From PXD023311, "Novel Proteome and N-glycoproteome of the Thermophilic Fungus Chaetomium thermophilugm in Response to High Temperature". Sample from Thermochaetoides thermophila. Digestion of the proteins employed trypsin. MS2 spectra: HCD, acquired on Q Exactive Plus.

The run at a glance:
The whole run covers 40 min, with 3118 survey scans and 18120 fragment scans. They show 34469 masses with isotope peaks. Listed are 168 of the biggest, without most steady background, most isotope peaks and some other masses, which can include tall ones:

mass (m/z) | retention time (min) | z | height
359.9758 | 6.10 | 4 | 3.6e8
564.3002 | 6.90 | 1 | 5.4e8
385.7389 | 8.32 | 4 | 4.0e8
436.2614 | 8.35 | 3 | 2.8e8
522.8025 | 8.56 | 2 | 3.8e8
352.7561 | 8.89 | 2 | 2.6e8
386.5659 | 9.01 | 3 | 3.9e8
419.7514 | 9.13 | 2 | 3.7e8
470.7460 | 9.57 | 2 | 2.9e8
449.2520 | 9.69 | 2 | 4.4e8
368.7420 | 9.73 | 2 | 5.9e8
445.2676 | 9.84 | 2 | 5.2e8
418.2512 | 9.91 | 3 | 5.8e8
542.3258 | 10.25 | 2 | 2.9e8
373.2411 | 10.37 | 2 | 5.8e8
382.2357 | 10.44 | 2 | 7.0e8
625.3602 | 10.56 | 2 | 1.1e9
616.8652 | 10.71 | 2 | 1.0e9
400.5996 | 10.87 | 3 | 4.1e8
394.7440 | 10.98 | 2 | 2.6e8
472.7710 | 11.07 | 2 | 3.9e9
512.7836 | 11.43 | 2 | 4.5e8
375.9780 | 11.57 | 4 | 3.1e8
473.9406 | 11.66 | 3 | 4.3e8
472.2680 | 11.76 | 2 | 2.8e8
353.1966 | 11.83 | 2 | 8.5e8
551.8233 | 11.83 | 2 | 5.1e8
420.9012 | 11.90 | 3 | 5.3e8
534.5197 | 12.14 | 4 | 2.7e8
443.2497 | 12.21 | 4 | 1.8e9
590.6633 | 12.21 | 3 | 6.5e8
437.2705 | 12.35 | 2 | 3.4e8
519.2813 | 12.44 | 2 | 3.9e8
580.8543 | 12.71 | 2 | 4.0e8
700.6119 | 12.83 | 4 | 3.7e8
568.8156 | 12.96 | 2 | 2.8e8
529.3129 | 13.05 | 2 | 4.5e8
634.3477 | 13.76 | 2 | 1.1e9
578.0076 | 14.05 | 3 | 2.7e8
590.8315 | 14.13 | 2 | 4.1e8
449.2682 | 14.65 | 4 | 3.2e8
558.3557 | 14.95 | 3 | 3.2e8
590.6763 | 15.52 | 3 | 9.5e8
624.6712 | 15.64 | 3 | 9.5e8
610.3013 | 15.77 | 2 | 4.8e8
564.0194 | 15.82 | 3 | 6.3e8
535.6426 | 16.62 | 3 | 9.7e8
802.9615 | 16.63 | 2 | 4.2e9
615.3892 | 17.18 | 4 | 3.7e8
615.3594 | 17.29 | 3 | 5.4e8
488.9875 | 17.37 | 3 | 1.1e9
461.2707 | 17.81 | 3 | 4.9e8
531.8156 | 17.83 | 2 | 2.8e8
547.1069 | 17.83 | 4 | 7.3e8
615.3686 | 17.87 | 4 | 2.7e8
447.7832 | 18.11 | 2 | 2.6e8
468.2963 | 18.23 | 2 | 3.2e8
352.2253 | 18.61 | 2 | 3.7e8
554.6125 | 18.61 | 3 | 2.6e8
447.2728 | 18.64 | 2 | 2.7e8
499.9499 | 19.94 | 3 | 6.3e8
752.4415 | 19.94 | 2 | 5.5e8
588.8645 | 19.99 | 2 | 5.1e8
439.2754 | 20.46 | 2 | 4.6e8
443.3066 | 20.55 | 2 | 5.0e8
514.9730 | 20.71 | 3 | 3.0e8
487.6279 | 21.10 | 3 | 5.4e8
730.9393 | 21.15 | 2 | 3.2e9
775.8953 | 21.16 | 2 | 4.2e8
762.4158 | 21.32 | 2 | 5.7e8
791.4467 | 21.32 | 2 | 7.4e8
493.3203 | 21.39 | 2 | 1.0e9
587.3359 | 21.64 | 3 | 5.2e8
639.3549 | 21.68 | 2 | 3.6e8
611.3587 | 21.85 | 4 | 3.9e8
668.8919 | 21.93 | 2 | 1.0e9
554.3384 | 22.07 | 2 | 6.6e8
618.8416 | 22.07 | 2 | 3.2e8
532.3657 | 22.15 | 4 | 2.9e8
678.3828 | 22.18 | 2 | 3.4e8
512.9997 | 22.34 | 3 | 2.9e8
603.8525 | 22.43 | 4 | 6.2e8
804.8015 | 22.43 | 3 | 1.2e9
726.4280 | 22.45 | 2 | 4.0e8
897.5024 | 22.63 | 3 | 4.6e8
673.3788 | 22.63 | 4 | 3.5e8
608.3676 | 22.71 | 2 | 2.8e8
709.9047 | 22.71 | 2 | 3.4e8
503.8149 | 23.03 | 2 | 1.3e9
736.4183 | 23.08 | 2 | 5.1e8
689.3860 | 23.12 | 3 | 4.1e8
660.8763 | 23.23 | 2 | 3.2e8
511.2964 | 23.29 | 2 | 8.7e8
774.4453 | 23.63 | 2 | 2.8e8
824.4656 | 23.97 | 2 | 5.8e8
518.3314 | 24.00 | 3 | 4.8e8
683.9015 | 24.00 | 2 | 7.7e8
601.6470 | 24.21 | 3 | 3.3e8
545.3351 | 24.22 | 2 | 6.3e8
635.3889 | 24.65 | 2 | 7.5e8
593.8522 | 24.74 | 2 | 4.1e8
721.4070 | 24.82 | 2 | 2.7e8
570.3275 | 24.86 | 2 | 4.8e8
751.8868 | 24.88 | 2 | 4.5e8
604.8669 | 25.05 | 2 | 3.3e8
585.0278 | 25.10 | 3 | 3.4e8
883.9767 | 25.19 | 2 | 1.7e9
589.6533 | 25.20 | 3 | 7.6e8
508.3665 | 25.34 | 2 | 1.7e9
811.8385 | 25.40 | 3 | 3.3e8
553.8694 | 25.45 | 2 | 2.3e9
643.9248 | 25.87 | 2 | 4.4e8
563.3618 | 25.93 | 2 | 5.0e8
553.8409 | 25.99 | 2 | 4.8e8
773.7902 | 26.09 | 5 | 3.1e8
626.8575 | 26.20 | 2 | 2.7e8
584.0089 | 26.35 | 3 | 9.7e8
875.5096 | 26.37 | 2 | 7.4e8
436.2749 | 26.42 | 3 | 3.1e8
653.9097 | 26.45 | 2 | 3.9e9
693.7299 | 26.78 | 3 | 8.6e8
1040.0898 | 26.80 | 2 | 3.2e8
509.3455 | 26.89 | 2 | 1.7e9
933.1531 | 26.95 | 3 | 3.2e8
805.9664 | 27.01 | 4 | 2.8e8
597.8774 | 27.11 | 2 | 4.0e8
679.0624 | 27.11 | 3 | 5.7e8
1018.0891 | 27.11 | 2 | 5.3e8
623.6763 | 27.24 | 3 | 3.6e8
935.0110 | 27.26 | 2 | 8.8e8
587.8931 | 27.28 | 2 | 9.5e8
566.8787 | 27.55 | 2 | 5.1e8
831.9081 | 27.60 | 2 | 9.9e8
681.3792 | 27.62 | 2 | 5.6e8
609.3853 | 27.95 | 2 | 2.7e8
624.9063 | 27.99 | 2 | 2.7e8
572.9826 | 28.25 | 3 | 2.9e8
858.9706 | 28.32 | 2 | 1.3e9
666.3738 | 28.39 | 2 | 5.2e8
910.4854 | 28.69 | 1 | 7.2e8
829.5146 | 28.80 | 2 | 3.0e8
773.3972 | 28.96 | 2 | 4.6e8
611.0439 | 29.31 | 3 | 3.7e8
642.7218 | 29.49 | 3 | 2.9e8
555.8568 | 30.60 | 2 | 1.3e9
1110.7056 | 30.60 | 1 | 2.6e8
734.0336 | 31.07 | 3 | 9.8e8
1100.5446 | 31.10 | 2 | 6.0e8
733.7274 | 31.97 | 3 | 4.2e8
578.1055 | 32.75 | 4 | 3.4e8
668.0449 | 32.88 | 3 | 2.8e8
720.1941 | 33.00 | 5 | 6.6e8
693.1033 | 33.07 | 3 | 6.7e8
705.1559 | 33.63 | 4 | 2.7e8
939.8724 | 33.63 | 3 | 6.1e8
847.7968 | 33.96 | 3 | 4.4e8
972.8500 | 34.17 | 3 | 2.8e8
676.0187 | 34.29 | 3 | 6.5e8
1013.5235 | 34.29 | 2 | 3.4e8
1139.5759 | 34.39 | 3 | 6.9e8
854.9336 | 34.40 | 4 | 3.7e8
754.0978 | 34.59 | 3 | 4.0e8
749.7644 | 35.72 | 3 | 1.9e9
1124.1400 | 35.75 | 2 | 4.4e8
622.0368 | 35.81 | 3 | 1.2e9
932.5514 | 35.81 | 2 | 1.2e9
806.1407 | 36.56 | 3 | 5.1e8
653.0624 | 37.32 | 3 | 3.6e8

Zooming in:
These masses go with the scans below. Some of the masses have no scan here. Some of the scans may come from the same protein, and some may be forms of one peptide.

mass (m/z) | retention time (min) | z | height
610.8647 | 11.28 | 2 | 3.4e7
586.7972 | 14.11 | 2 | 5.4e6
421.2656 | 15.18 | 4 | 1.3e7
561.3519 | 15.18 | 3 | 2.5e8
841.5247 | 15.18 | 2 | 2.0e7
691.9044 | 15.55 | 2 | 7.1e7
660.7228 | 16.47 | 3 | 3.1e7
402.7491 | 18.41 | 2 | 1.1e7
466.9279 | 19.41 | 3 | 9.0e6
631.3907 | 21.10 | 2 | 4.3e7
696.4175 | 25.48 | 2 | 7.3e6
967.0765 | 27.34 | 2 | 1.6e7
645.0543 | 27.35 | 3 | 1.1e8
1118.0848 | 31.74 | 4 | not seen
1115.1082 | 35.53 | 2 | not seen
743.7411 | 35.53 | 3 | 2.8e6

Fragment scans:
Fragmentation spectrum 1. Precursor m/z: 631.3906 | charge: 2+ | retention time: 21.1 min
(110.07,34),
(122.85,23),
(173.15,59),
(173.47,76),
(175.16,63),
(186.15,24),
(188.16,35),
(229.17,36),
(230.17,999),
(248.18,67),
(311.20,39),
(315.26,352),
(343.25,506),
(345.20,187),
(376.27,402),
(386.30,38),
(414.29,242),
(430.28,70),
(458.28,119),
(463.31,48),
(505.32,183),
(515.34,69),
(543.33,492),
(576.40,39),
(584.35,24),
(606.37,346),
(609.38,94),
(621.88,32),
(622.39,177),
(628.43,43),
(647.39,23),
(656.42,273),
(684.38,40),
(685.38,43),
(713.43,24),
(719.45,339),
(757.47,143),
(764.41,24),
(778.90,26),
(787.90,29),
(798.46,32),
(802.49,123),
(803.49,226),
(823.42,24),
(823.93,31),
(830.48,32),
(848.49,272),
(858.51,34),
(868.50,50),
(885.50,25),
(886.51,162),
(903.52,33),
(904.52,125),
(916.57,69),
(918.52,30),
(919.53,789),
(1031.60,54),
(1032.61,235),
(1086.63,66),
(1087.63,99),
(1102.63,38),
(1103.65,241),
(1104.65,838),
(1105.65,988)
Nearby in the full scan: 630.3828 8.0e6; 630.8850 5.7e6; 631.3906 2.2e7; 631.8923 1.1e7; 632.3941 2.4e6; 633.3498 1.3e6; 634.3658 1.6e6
Match: [TMT6plex]-IAELTEK[TMT6plex] (prob. 0.99)
Matched peaks: 230.17 is cleaved tag, 315.26 is a1, 343.25 is b1, 376.27 is y1, 386.30 is a2, 414.29 is b2, 505.32 is y2, 515.34 is a3, 543.33 is b3, 606.37 is y3, 622.39 is precursor-H2O^2, 628.43 is a4, 656.42 is b4, 719.45 is y4, 757.47 is b5, 830.48 is y5-H2O, 848.49 is y5, 858.51 is a6, 868.50 is b6-H2O, 886.51 is b6, 919.53 is y6

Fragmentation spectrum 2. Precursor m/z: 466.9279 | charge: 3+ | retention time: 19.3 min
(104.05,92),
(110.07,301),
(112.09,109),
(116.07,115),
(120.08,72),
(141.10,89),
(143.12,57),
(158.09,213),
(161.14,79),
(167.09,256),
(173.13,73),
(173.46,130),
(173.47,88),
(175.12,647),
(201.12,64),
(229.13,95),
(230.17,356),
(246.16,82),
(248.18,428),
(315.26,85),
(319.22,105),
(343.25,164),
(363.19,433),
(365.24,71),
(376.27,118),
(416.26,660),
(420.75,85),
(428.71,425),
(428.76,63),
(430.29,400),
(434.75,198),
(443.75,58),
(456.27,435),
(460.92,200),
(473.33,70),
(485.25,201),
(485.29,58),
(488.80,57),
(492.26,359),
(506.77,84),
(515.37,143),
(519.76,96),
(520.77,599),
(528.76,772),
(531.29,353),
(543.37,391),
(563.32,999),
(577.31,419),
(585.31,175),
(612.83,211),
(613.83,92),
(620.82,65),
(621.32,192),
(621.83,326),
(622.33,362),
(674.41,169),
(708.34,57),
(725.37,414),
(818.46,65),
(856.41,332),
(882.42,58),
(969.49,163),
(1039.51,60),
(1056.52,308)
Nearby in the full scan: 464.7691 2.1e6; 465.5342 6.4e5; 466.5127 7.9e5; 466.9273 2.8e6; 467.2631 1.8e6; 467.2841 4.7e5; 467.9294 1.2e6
Match: [TMT6plex]-LSLMH[Carbamidomethyl]DGLAR (prob. 0.90)
Matched peaks: 104.05 is imm(M), 110.07 is imm(H), 112.09 is imm(R-NH3), 158.09 is y1-NH3, 173.13 is int(SL-CO), 175.12 is y1, 201.12 is int(SL), 229.13 is y2-NH3, 230.17 is cleaved tag, 246.16 is y2, 315.26 is a1, 343.25 is b1, 363.19 is y6^2, 416.26 is y4, 428.71 is y7^2, 430.29 is b2, 434.75 is b5^2, 460.92 is precursor-H2O^3, 485.25 is y8^2, 492.26 is b6^2, 515.37 is a3, 519.76 is y9-H2O^2, 520.77 is b7^2, 528.76 is y9^2, 531.29 is y5, 543.37 is b3, 577.31 is b8^2, 612.83 is b9^2, 674.41 is b4, 708.34 is y6-NH3, 725.37 is y6, 856.41 is y7, 969.49 is y8, 1039.51 is y9-NH3, 1056.52 is y9

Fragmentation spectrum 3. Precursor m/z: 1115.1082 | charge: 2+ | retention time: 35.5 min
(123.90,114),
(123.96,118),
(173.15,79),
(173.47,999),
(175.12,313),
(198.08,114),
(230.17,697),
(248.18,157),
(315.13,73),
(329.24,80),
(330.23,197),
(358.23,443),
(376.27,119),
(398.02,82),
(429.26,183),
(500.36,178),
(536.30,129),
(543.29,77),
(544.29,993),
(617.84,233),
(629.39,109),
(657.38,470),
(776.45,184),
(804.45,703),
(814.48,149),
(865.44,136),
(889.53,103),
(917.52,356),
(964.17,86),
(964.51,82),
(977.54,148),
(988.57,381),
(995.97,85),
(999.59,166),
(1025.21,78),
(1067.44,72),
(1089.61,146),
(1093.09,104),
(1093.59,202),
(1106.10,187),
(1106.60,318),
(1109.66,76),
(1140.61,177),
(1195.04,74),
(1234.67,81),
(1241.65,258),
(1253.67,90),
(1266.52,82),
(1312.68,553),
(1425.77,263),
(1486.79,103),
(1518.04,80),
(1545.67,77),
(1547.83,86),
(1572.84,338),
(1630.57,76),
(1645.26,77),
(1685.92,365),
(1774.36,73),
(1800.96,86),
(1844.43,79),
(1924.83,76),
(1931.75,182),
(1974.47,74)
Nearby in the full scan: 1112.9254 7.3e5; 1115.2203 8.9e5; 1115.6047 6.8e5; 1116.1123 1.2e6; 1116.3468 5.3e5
Match: [TMT6plex]-QADLFLATYYANEVLLR (prob. 0.99)
Matched peaks: 175.12 is y1, 230.17 is cleaved tag, 315.13 is int(ANE), 330.23 is a1, 358.23 is b1, 429.26 is b2, 500.36 is y4, 544.29 is b3, 629.39 is y5, 657.38 is b4, 776.45 is a5, 804.45 is b5, 814.48 is y7, 889.53 is a6, 917.52 is b6, 977.54 is y8, 988.57 is b7, 1089.61 is b8, 1106.10 is precursor-H2O^2, 1106.60 is precursor-NH3^2, 1140.61 is y9, 1234.67 is b9-H2O, 1241.65 is y10, 1312.68 is y11, 1425.77 is y12, 1486.79 is b11, 1572.84 is y13, 1685.92 is y14, 1800.96 is y15

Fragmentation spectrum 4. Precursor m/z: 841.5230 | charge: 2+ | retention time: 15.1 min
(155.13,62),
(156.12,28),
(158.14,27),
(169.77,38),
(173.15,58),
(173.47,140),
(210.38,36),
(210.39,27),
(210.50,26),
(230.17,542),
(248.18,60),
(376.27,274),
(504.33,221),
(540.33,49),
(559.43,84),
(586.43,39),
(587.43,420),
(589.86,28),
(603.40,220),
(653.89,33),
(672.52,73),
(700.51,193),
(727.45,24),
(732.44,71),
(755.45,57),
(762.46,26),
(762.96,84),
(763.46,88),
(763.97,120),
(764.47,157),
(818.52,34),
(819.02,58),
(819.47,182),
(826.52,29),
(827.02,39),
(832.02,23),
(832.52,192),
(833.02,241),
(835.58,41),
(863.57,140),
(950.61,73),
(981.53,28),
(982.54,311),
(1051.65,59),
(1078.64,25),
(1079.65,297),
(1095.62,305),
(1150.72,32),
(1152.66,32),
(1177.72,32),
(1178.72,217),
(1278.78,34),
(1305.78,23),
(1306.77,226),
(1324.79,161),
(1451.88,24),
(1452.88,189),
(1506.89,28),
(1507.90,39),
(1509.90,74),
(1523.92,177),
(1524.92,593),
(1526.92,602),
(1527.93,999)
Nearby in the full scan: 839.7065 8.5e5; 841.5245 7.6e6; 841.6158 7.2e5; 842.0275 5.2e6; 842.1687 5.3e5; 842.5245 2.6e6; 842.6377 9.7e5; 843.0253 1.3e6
Match: [TMT6plex]-K[TMT6plex]IYSEVQK[TMT6plex] (prob. 0.99)
Matched peaks: 230.17 is cleaved tag, 376.27 is y1, 504.33 is y2, 540.33 is b5^2, 559.43 is a1, 587.43 is b1, 589.86 is b6^2, 603.40 is y3, 653.89 is b7^2, 672.52 is a2, 700.51 is b2, 732.44 is y4, 819.47 is y5, 832.52 is precursor-H2O^2, 833.02 is precursor-NH3^2, 835.58 is a3, 863.57 is b3, 950.61 is b4, 982.54 is y6, 1051.65 is a5, 1079.65 is b5, 1095.62 is y7, 1150.72 is a6, 1178.72 is b6, 1278.78 is a7, 1306.77 is b7

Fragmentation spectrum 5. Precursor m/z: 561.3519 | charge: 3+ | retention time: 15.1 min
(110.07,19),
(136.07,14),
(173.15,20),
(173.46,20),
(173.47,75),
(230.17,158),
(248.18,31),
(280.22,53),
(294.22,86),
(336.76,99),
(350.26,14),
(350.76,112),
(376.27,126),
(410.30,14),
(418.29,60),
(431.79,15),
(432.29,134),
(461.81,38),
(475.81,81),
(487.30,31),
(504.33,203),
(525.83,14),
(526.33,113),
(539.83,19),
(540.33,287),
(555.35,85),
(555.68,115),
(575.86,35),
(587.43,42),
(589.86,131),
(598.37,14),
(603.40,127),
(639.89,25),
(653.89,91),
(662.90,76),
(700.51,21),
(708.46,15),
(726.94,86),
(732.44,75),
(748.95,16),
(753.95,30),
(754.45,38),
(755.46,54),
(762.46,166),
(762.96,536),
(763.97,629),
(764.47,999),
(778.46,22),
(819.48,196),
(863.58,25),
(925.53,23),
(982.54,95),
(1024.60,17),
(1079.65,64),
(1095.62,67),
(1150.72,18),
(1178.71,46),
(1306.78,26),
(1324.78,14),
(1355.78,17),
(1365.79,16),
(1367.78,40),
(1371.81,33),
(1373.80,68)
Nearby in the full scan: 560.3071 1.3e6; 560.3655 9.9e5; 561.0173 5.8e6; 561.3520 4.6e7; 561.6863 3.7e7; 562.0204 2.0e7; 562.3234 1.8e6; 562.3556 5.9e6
Same neutral mass as scan 4, in a different charge state and at about the same time. Recurring here: that scan's b7^2, y1, y2, y3, y4, y5, y6 and y7.
Match: [TMT6plex]-K[TMT6plex]IYSEVQK[TMT6plex] (prob. 0.99)
Matched peaks: 136.07 is imm(Y), 230.17 is cleaved tag, 294.22 is b1^2, 350.76 is b2^2, 376.27 is y1, 432.29 is b3^2, 475.81 is b4^2, 487.30 is y2-NH3, 504.33 is y2, 540.33 is b5^2, 555.35 is precursor-H2O^3, 555.68 is precursor-NH3^3, 587.43 is b1, 589.86 is b6^2, 603.40 is y3, 653.89 is b7^2, 700.51 is b2, 732.44 is y4, 819.48 is y5, 863.58 is b3, 982.54 is y6, 1079.65 is b5, 1095.62 is y7, 1150.72 is a6, 1178.71 is b6, 1306.78 is b7

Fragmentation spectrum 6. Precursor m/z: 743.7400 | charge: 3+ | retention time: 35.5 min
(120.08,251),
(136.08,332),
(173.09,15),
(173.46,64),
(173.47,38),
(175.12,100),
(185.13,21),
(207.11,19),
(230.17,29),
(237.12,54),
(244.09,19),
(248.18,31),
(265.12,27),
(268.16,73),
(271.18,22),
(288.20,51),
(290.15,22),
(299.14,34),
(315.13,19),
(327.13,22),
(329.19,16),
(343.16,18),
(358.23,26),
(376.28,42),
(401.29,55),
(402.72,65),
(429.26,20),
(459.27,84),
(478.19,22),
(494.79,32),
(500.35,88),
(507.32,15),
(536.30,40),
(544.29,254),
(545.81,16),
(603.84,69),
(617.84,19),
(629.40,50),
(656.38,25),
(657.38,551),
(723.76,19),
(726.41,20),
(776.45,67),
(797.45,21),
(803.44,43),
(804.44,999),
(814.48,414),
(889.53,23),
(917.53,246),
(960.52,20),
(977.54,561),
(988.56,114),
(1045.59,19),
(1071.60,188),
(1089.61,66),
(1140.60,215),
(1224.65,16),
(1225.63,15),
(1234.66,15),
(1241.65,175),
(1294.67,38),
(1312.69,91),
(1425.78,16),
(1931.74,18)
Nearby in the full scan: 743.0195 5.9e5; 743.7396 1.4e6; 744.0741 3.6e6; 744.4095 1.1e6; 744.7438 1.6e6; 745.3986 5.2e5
Same neutral mass as scan 3, at another charge and at about the same time. Recurring here: scan 3's y4, y5, y7, y8, y9, y10, y11 and y12.
Match: [TMT6plex]-QADLFLATYYANEVLLR (prob. 0.99)
Matched peaks: 120.08 is imm(F), 136.08 is imm(Y), 173.09 is int(AT), 175.12 is y1, 185.13 is int(LA), 230.17 is cleaved tag, 237.12 is int(TY-CO), 244.09 is int(NE), 265.12 is int(TY), 271.18 is y2-NH3, 288.20 is y2, 299.14 is int(YY-CO), 315.13 is int(ANE), 327.13 is int(YY), 343.16 is int(NEV), 358.23 is b1, 401.29 is y3, 429.26 is b2, 478.19 is int(YANE), 500.35 is y4, 544.29 is b3, 629.40 is y5, 657.38 is b4, 726.41 is y6-NH3, 776.45 is a5, 797.45 is y7-NH3, 804.44 is b5, 814.48 is y7, 889.53 is a6, 917.53 is b6, 960.52 is y8-NH3, 977.54 is y8, 988.56 is b7, 1071.60 is b8-H2O, 1089.61 is b8, 1140.60 is y9, 1234.66 is b9-H2O, 1241.65 is y10, 1294.67 is y11-H2O, 1312.69 is y11, 1425.78 is y12

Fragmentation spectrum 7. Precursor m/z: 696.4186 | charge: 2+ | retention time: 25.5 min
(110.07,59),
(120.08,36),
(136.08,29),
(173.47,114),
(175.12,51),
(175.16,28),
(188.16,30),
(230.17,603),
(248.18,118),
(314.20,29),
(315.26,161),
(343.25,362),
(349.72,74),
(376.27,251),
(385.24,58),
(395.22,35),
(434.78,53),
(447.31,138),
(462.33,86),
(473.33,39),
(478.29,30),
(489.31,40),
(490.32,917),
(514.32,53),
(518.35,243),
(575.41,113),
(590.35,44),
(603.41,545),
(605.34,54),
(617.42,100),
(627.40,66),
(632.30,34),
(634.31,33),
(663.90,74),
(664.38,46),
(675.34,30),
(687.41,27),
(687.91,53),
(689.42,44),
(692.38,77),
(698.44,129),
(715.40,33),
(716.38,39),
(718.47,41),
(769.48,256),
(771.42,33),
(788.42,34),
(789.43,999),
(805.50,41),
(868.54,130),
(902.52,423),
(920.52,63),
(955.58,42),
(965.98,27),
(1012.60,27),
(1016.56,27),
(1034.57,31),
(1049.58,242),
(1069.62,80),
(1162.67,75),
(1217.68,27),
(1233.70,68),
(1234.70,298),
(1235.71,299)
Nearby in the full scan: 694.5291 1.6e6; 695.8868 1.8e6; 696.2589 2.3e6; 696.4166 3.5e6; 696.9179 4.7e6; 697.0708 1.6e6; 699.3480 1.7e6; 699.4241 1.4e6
Match: [TMT6plex]-LFLPSDNK[TMT6plex] (prob. 0.99)
Matched peaks: 120.08 is imm(F), 230.17 is cleaved tag, 315.26 is a1, 343.25 is b1, 376.27 is y1, 395.22 is y5^2, 462.33 is a2, 490.32 is b2, 575.41 is a3, 603.41 is b3, 605.34 is y3, 687.41 is precursor-H2O^2, 687.91 is precursor-NH3^2, 692.38 is y4, 769.48 is b5-H2O, 771.42 is y5-H2O, 789.43 is y5, 902.52 is b6, 1016.56 is b7, 1049.58 is y7

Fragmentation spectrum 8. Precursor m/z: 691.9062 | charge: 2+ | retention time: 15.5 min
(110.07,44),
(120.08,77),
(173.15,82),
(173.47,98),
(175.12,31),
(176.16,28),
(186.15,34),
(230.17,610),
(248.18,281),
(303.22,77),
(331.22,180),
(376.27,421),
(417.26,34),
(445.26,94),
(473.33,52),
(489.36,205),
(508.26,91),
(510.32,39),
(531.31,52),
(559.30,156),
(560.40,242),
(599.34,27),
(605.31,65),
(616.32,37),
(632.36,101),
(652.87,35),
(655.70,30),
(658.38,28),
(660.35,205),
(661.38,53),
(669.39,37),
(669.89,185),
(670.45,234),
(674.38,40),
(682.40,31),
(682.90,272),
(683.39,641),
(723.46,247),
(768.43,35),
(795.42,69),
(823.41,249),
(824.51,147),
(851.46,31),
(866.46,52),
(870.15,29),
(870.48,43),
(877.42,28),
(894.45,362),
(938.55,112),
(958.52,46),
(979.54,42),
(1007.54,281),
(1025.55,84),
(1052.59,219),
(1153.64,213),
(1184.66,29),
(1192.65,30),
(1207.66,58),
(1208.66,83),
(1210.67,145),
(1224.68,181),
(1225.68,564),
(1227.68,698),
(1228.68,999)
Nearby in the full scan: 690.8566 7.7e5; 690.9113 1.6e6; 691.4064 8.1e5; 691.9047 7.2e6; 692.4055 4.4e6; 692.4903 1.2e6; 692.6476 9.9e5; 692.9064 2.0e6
Match: [TMT6plex]-TNNTYALK[TMT6plex] (prob. 0.99)
Matched peaks: 230.17 is cleaved tag, 303.22 is a1, 331.22 is b1, 376.27 is y1, 417.26 is a2, 445.26 is b2, 489.36 is y2, 531.31 is a3, 559.30 is b3, 560.40 is y3, 632.36 is a4, 660.35 is b4, 682.90 is precursor-H2O^2, 683.39 is precursor-NH3^2, 723.46 is y4, 795.42 is a5, 823.41 is b5, 824.51 is y5, 866.46 is a6, 877.42 is b6-NH3, 894.45 is b6, 938.55 is y6, 979.54 is a7, 1007.54 is b7, 1052.59 is y7

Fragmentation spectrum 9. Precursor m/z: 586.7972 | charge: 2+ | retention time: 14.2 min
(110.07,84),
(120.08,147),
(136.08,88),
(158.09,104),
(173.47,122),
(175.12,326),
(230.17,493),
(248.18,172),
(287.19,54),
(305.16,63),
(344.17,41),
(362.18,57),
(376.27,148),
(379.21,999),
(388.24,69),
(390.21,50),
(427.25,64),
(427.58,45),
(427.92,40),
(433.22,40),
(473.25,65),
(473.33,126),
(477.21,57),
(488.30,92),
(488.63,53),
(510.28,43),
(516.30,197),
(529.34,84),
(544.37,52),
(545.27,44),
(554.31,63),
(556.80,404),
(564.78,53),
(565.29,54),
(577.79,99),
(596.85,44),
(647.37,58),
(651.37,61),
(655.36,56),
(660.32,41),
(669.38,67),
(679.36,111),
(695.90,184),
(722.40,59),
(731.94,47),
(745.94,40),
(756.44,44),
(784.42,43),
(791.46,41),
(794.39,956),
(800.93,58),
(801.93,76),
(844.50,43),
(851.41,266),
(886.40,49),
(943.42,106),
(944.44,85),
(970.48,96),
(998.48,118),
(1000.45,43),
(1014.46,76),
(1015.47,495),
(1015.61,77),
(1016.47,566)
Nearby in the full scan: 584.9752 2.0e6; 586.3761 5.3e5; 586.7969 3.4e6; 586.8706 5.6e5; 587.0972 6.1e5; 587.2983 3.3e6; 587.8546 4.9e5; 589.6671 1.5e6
Match: [TMT6plex]-GTQYN[Deamidated]GFR (prob. 0.99)
Matched peaks: 120.08 is imm(F), 136.08 is imm(Y), 158.09 is y1-NH3, 175.12 is y1, 230.17 is cleaved tag, 287.19 is b1, 305.16 is y2-NH3, 362.18 is y3-NH3, 379.21 is y3, 388.24 is b2, 477.21 is y4-NH3, 488.30 is a3, 516.30 is b3, 577.79 is precursor-H2O^2, 651.37 is a4, 679.36 is b4, 794.39 is b5, 851.41 is b6, 886.40 is y7, 970.48 is a7, 998.48 is b7

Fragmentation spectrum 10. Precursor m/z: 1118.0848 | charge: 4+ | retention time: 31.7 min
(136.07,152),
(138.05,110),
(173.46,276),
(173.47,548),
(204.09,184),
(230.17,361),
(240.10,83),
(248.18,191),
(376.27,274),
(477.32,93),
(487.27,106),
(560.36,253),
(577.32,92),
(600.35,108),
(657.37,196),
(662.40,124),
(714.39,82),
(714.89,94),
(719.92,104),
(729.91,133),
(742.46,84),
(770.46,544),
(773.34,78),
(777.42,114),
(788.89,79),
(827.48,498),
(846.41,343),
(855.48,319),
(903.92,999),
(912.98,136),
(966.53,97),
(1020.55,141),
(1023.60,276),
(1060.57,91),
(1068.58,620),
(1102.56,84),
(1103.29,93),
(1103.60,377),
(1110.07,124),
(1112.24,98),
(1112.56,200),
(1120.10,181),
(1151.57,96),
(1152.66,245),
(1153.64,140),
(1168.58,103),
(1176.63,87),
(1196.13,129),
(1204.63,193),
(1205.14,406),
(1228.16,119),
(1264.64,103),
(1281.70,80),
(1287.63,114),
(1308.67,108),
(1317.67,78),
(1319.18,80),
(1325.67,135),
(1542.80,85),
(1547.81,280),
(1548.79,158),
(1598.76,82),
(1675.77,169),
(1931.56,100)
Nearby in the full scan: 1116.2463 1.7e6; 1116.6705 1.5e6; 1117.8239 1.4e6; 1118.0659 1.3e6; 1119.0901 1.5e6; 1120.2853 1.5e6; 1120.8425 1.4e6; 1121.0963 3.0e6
Match: [TMT6plex]-QELGLGPVEQFDYLNQGNTPTIDGVDDK[TMT6plex]AEFAATK[TMT6plex] via the M+1 peak (prob. 0.95)
Matched peaks: 136.07 is imm(Y), 230.17 is cleaved tag, 376.27 is y1, 477.32 is y2, 487.27 is b2, 600.35 is b3, 657.37 is b4, 662.40 is y8^2, 719.92 is y9^2, 742.46 is a5, 770.46 is b5, 777.42 is y10^2, 827.48 is b6, 855.48 is y12^2, 912.98 is y13^2, 966.53 is y7, 1023.60 is b8, 1068.58 is y16^2, 1152.66 is b9, 1196.13 is y19-NH3^2, 1204.63 is y19^2, 1205.14 is y19^2 iso1, 1542.80 is b12

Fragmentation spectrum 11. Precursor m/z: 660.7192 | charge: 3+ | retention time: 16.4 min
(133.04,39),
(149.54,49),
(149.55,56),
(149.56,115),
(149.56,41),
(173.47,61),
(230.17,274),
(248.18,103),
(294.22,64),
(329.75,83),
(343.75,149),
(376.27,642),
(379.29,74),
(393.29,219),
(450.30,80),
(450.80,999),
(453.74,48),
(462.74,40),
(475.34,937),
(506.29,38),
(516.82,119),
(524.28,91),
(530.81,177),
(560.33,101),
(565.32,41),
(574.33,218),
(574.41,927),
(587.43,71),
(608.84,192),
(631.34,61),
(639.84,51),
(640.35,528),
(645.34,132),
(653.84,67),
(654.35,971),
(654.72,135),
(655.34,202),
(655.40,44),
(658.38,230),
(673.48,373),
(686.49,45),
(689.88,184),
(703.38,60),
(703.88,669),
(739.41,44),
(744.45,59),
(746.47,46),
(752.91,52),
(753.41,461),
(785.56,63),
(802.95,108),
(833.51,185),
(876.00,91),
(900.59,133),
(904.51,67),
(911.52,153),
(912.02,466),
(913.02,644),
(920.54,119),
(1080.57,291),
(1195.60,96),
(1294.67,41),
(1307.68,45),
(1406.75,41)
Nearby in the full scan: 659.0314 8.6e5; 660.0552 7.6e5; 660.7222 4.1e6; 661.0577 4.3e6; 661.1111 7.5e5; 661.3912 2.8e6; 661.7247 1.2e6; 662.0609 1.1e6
Match: [TMT6plex]-K[TMT6plex]VVN[Deamidated]C[Carbamidomethyl]SC[Carbamidomethyl]VVVK[TMT6plex] (prob. 0.90)
Matched peaks: 133.04 is imm(C(cam)), 230.17 is cleaved tag, 294.22 is b1^2, 343.75 is b2^2, 376.27 is y1, 393.29 is b3^2, 450.80 is b4^2, 475.34 is y2, 530.81 is b5^2, 565.32 is b6-H2O^2, 574.33 is b6^2, 574.41 is y3, 587.43 is b1, 645.34 is b7-H2O^2, 654.35 is b7^2, 654.72 is precursor-H2O^3, 673.48 is y4, 686.49 is b2, 703.88 is b8^2, 753.41 is b9^2, 785.56 is b3, 802.95 is b10^2, 833.51 is y5, 900.59 is b4, 920.54 is y6, 1080.57 is y7, 1195.60 is y8, 1294.67 is y9, 1307.68 is b7, 1406.75 is b8

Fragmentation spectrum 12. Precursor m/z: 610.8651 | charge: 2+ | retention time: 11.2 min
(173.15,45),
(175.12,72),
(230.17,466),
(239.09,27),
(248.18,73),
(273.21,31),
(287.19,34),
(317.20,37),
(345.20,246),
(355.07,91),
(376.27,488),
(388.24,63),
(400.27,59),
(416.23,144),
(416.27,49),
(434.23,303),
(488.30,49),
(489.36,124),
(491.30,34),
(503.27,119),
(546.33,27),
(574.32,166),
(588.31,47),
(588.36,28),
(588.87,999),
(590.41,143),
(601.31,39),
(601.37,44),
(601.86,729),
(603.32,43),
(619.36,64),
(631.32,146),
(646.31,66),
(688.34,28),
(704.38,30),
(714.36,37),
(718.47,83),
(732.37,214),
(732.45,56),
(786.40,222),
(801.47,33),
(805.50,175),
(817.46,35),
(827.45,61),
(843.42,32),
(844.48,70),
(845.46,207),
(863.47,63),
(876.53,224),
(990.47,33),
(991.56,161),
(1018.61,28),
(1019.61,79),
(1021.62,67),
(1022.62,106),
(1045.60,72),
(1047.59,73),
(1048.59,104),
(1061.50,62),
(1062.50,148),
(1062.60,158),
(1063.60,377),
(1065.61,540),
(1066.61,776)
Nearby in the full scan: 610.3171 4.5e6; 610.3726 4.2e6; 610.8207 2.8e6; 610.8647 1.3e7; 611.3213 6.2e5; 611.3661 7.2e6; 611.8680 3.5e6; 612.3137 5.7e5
Match: [TMT6plex]-DASQTIK[TMT6plex] (prob. 0.99)
Matched peaks: 230.17 is cleaved tag, 317.20 is a1, 345.20 is b1, 376.27 is y1, 388.24 is a2, 416.23 is b2, 489.36 is y2, 503.27 is b3, 590.41 is y3, 601.86 is precursor-H2O^2, 631.32 is b4, 704.38 is a5, 714.36 is b5-H2O, 718.47 is y4, 732.37 is b5, 805.50 is y5, 817.46 is a6, 827.45 is b6-H2O, 845.46 is b6, 876.53 is y6

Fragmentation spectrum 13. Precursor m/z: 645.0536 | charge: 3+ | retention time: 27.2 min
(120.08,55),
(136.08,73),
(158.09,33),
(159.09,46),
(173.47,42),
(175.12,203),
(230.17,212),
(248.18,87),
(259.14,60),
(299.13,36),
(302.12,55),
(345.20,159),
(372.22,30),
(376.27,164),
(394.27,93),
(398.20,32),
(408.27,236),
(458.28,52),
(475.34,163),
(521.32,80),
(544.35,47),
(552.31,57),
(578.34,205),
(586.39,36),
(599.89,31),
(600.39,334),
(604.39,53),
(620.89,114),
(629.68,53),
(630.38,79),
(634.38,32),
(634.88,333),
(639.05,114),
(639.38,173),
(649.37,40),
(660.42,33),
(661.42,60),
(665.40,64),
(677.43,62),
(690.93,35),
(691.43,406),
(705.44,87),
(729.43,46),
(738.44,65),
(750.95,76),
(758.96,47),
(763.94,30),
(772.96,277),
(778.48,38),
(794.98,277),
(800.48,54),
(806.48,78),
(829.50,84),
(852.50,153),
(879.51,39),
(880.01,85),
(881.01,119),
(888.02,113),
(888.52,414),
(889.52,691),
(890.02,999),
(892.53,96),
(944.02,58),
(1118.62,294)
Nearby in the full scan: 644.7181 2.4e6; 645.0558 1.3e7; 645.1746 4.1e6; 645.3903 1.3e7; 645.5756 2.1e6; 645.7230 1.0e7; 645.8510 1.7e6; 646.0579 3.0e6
Match: [TMT6plex]-DLK[TMT6plex]PENLLYLTR (prob. 0.99)
Matched peaks: 136.08 is imm(Y), 158.09 is y1-NH3, 175.12 is y1, 230.17 is cleaved tag, 259.14 is y2-NH3, 345.20 is b1, 372.22 is y3-NH3, 408.27 is b3^2, 458.28 is b2, 521.32 is b5^2, 552.31 is y4, 578.34 is b6^2, 634.88 is b7^2, 639.05 is precursor-H2O^3, 639.38 is precursor-NH3^3, 665.40 is y5, 691.43 is b8^2, 729.43 is y10-H2O^2, 738.44 is y10^2, 772.96 is b9^2, 778.48 is y6, 794.98 is y11^2, 829.50 is b10^2, 892.53 is y7, 1118.62 is y9

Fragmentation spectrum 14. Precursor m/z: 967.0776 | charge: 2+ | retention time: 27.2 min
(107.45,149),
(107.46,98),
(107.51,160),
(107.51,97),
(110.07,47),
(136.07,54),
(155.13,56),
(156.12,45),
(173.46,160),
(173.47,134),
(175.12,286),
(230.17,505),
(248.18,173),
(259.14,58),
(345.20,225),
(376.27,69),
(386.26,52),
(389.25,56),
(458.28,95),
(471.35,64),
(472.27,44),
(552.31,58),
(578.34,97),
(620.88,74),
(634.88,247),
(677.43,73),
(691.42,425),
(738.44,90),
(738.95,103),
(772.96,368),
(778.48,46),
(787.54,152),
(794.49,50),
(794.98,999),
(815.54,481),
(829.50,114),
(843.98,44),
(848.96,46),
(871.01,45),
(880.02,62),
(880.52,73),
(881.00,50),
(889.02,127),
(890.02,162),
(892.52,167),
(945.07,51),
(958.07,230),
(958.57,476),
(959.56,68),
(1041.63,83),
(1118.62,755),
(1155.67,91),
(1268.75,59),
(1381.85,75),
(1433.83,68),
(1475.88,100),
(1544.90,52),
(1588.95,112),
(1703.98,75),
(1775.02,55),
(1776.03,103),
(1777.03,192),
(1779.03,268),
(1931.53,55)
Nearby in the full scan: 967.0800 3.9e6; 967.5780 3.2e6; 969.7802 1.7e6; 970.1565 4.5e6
The same neutral mass as scan 13, at another charge and at about the same time. Recurring here: that scan's b10^2, y1, y4, y6, y7, y9, y10^2 and y11^2.
Match: [TMT6plex]-DLK[TMT6plex]PENLLYLTR (prob. 0.99)
Matched peaks: 136.07 is imm(Y), 175.12 is y1, 230.17 is cleaved tag, 259.14 is y2-NH3, 345.20 is b1, 389.25 is y3, 458.28 is b2, 471.35 is int(LK[TMT6plex]), 552.31 is y4, 578.34 is b6^2, 634.88 is b7^2, 691.42 is b8^2, 738.44 is y10^2, 738.95 is y10^2 iso1, 772.96 is b9^2, 778.48 is y6, 787.54 is a3, 794.98 is y11^2, 815.54 is b3, 829.50 is b10^2, 871.01 is b11-H2O^2, 880.02 is b11^2, 880.52 is b11^2 iso1, 892.52 is y7, 958.07 is precursor-H2O^2, 958.57 is precursor-NH3^2, 1041.63 is b5, 1118.62 is y9, 1155.67 is b6, 1268.75 is b7, 1381.85 is b8, 1475.88 is y10, 1544.90 is b9, 1588.95 is y11

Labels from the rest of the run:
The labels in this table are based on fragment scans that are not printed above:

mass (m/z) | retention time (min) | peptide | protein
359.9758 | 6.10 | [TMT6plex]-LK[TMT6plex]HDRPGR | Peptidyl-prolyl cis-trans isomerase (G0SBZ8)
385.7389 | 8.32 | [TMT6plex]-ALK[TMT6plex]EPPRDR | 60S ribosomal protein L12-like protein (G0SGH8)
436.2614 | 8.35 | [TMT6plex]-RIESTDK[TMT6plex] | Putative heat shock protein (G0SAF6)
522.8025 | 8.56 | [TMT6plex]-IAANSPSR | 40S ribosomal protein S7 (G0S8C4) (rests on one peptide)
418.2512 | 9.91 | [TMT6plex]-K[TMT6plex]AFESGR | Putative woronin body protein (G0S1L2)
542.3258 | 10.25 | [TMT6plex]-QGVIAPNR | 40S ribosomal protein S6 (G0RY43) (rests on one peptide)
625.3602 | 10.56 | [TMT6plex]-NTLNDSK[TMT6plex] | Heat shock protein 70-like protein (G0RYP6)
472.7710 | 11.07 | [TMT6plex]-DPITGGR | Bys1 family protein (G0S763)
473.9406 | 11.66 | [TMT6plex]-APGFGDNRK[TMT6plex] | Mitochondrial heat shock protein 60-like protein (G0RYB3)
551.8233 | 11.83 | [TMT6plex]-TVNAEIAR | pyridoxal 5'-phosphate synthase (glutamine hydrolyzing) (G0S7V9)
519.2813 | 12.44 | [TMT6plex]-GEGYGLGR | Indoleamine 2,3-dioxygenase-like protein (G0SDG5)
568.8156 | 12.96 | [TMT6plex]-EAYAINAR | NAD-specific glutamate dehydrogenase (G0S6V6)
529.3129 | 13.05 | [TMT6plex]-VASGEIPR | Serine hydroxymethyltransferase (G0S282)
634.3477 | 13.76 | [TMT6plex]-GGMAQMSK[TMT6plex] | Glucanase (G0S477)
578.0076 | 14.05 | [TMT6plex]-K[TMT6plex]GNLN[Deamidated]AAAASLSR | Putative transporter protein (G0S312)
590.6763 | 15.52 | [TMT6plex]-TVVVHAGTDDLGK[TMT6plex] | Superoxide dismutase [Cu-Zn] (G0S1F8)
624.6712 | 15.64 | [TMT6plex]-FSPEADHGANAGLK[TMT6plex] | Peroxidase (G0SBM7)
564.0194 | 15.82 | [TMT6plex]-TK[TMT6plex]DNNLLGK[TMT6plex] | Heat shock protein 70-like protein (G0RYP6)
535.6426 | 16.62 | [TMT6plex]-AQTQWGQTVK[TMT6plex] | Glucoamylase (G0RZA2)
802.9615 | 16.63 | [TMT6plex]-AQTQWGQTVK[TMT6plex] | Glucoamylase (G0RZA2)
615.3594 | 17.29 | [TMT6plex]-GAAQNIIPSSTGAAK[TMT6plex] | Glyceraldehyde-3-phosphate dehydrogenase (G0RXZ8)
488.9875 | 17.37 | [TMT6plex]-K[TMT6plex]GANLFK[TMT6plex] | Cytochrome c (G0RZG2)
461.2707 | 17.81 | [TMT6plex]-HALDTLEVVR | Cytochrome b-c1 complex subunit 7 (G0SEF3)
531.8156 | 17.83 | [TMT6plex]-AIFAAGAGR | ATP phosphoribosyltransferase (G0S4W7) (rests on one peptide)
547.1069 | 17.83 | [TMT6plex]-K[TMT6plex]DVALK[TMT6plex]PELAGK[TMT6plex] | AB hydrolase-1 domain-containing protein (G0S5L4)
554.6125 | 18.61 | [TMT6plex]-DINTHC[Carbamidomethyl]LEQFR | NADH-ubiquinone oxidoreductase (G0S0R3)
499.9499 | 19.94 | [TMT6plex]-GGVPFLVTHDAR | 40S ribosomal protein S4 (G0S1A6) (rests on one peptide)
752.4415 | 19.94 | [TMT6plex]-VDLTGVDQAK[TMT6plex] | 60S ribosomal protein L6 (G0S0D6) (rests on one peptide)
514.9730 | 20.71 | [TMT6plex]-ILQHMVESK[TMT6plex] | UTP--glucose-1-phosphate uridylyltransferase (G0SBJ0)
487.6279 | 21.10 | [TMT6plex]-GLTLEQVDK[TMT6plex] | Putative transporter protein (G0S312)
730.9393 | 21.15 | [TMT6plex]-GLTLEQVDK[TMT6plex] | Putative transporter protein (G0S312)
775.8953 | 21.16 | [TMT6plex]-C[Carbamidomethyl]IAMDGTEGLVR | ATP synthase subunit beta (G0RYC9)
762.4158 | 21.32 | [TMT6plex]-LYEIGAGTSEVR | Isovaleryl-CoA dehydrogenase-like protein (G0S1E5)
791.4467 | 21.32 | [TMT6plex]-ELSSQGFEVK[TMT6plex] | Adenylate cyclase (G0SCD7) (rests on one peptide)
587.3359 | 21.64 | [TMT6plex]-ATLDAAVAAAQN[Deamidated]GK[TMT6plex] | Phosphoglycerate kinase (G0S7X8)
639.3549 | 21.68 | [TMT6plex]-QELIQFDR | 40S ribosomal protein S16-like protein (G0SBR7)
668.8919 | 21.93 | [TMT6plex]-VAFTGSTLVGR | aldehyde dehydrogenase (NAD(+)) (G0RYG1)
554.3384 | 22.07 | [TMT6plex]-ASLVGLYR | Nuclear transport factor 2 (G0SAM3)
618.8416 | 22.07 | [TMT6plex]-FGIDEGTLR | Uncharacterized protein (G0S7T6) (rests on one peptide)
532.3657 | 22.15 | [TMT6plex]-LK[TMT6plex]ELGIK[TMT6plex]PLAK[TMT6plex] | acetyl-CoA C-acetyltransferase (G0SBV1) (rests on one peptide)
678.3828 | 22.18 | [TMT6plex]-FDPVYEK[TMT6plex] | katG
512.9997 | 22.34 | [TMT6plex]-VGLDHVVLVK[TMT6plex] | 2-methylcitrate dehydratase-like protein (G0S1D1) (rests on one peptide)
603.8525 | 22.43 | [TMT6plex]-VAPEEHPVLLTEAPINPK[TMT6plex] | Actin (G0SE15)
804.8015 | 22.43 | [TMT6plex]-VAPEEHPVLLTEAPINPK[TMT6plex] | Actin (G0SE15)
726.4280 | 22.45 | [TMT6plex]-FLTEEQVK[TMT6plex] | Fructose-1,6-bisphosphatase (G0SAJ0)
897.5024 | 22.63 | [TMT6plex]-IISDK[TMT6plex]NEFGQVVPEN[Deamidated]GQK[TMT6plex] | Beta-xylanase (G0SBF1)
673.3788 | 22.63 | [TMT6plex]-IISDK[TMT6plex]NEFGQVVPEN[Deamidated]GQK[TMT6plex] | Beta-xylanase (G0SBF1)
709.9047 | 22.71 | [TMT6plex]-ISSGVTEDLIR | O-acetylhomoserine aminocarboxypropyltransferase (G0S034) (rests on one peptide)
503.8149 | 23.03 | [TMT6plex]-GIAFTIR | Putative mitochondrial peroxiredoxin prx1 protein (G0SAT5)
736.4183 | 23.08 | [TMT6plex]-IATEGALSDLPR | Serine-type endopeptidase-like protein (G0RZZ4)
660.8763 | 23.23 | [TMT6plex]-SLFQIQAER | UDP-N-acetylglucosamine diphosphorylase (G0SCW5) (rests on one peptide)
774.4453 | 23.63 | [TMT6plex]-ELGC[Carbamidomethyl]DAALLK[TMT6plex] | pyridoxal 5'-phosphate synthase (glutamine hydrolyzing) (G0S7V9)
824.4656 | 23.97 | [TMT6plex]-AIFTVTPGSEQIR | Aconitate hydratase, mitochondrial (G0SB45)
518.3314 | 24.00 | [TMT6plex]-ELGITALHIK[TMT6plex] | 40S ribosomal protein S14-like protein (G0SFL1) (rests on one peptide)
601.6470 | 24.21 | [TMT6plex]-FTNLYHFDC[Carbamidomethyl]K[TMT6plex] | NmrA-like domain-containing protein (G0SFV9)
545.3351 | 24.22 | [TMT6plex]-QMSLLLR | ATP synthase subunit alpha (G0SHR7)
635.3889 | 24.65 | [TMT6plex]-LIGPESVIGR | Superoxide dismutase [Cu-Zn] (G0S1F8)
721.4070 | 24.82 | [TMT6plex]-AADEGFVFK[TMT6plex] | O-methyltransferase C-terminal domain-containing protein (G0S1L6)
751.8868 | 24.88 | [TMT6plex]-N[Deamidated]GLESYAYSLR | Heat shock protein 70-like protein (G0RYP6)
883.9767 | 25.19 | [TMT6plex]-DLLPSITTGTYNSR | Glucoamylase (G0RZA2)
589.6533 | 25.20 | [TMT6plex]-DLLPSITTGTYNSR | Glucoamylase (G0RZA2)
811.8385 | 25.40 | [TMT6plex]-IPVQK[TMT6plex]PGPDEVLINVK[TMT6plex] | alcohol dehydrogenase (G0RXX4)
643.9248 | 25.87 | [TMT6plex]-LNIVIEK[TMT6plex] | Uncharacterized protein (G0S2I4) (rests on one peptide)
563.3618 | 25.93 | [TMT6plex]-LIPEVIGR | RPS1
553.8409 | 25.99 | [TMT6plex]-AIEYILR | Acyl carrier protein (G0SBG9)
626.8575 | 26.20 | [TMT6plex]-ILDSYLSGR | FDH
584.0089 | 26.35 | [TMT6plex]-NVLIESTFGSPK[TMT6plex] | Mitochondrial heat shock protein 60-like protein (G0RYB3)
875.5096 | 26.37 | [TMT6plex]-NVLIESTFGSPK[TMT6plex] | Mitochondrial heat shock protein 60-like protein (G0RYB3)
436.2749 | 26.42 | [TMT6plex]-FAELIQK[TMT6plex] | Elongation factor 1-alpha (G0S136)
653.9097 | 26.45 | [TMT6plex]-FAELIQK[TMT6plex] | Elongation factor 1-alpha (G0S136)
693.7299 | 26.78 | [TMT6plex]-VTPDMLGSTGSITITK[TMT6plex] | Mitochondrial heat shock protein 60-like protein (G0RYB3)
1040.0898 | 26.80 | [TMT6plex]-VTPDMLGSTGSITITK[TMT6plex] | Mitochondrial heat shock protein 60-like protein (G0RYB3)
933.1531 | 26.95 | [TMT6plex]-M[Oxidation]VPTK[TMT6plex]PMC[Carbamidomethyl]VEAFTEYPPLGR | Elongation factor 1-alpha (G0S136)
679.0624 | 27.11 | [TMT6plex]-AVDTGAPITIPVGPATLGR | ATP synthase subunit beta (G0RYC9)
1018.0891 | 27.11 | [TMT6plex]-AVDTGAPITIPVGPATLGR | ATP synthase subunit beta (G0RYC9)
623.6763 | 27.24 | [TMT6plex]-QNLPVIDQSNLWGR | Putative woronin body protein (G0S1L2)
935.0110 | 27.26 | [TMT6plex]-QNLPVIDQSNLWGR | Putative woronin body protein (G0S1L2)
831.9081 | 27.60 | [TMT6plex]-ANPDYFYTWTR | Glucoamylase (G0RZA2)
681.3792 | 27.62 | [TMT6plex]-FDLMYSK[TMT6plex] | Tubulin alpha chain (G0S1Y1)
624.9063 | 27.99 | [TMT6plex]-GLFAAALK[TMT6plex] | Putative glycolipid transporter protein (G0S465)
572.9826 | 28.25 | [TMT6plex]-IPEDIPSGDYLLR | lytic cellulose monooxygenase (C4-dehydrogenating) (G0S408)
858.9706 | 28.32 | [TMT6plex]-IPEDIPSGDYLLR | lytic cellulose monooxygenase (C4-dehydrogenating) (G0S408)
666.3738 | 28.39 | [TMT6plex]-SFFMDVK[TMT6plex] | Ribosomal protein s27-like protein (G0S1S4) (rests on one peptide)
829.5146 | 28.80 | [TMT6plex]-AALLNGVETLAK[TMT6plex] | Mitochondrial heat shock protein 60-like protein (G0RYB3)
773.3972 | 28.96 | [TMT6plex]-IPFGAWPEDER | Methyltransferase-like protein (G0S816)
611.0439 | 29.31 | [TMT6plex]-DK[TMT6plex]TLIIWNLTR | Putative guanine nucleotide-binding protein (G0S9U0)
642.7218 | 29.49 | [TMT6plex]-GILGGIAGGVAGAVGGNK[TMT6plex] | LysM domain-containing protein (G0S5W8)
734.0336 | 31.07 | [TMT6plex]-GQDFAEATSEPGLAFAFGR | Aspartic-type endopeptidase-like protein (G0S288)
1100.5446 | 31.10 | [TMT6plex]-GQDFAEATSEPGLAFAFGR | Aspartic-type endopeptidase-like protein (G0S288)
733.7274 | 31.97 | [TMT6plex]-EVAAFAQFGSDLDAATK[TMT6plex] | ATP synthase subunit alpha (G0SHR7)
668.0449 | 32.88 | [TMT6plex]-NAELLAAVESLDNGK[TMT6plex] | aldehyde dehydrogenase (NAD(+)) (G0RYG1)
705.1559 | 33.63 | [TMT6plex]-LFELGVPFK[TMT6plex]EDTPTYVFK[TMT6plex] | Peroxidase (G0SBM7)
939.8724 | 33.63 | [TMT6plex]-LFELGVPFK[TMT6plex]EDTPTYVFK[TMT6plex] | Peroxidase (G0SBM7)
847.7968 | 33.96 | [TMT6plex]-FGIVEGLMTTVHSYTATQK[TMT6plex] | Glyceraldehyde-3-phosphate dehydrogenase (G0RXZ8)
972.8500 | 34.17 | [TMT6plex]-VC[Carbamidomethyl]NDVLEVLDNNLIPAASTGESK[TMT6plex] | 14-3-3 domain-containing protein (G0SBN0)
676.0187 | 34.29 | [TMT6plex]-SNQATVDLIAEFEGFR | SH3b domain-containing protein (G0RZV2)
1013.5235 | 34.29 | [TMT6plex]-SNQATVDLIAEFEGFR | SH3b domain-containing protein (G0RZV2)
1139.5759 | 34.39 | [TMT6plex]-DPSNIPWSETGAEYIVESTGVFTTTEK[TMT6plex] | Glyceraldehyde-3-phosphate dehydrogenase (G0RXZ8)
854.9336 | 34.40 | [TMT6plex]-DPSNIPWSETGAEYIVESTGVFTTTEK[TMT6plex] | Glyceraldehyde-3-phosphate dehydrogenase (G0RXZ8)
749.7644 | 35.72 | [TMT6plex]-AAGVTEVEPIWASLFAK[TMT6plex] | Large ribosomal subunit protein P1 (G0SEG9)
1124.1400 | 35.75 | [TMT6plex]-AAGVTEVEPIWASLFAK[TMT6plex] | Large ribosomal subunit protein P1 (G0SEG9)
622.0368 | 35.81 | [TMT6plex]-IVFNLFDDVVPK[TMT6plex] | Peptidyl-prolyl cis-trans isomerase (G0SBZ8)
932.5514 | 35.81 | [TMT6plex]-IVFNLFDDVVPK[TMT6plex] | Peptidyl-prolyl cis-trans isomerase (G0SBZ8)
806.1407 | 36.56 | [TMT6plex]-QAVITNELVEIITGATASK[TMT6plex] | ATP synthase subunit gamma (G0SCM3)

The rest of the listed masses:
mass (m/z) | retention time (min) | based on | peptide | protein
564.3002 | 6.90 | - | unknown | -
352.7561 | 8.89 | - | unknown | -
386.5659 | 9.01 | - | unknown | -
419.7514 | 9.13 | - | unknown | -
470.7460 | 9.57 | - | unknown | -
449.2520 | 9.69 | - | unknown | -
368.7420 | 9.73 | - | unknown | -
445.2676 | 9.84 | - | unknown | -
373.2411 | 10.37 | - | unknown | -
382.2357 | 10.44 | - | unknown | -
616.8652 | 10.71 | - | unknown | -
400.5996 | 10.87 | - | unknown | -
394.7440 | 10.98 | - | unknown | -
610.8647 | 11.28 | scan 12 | [TMT6plex]-DASQTIK[TMT6plex] | calcium/calmodulin-dependent protein kinase (G0SCM6)
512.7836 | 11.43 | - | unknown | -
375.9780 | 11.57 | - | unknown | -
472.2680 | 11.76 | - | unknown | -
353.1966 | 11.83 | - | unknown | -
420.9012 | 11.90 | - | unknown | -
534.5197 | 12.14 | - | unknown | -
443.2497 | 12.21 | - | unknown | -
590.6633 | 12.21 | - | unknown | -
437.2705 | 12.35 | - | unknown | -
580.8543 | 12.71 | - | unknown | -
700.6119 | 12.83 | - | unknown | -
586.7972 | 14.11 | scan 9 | [TMT6plex]-GTQYN[Deamidated]GFR | Calcium channel YVC1-like C-terminal transmembrane domain-containing protein (G0S7D3)
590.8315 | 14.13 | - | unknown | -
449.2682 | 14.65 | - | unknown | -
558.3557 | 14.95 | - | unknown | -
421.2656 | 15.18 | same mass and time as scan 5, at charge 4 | [TMT6plex]-K[TMT6plex]IYSEVQK[TMT6plex] | Putative curved DNA-binding protein (G0S4S7)
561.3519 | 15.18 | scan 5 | [TMT6plex]-K[TMT6plex]IYSEVQK[TMT6plex] | Putative curved DNA-binding protein (G0S4S7)
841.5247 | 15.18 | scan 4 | [TMT6plex]-K[TMT6plex]IYSEVQK[TMT6plex] | Putative curved DNA-binding protein (G0S4S7)
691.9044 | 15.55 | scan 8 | [TMT6plex]-TNNTYALK[TMT6plex] | Putative curved DNA-binding protein (G0S4S7)
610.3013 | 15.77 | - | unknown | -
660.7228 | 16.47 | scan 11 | [TMT6plex]-K[TMT6plex]VVN[Deamidated]C[Carbamidomethyl]SC[Carbamidomethyl]VVVK[TMT6plex] | 40S ribosomal protein S12 (G0SHH9)
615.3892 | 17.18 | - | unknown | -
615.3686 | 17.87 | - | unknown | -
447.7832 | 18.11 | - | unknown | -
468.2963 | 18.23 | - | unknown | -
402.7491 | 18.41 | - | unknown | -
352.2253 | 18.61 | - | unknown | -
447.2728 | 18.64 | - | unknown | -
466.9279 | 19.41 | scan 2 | [TMT6plex]-LSLMH[Carbamidomethyl]DGLAR | 40S ribosomal protein S12 (G0SHH9)
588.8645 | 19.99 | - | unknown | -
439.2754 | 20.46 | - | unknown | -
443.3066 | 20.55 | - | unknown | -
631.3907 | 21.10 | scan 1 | [TMT6plex]-IAELTEK[TMT6plex] | Calcium channel YVC1-like C-terminal transmembrane domain-containing protein (G0S7D3)
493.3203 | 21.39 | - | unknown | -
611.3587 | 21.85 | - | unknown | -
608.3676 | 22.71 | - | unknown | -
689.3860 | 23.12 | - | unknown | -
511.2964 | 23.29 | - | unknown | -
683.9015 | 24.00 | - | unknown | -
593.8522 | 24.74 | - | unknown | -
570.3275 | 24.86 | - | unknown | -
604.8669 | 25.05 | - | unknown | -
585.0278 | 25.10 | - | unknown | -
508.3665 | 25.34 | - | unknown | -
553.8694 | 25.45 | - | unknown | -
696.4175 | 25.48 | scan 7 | [TMT6plex]-LFLPSDNK[TMT6plex] | Calcium channel YVC1-like C-terminal transmembrane domain-containing protein (G0S7D3)
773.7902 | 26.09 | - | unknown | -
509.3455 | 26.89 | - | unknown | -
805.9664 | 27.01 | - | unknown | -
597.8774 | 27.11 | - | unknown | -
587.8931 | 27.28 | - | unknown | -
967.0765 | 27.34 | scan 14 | [TMT6plex]-DLK[TMT6plex]PENLLYLTR | calcium/calmodulin-dependent protein kinase (G0SCM6)
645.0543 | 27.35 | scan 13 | [TMT6plex]-DLK[TMT6plex]PENLLYLTR | calcium/calmodulin-dependent protein kinase (G0SCM6)
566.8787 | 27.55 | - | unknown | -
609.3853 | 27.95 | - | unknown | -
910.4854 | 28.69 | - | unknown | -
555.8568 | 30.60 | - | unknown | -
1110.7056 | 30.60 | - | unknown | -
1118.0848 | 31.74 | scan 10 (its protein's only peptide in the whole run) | [TMT6plex]-QELGLGPVEQFDYLNQGNTPTIDGVDDK[TMT6plex]AEFAATK[TMT6plex] via the M+1 peak | Putative myosin MYO2 protein (G0S7G6) (rests on one peptide)
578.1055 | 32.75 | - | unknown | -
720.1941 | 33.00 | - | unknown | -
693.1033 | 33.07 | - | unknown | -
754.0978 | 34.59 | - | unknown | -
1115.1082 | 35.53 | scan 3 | [TMT6plex]-QADLFLATYYANEVLLR | Putative curved DNA-binding protein (G0S4S7)
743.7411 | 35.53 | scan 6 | [TMT6plex]-QADLFLATYYANEVLLR | Putative curved DNA-binding protein (G0S4S7)
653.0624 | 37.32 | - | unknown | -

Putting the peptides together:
- Scans 1, 7 and 9: 3 peptides of Calcium channel YVC1-like C-terminal transmembrane domain-containing protein (CTHT_0036450, G0S7D3, Chaetomium thermophilum). These scans cover residues 557-564, 597-604 and 687-693 of its 721 residues.
- Scans 2 and 11: 2 peptides of 40S ribosomal protein S12 (CTHT_0070080, G0SHH9, Chaetomium thermophilum). These scans cover residues 36-45 and 114-124 of its 144 residues.
- Scans 3, 4, 5, 6 and 8: 3 peptides of Putative curved DNA-binding protein (CTHT_0023380, G0S4S7, Chaetomium thermophilum). These scans cover residues 142-158, 269-276 and 282-289 of its 415 residues.
- Scans 12, 13 and 14: 2 peptides of calcium/calmodulin-dependent protein kinase (CTHT_0057770, G0SCM6, Chaetomium thermophilum). These scans cover residues 118-124 and 142-153 of its 413 residues.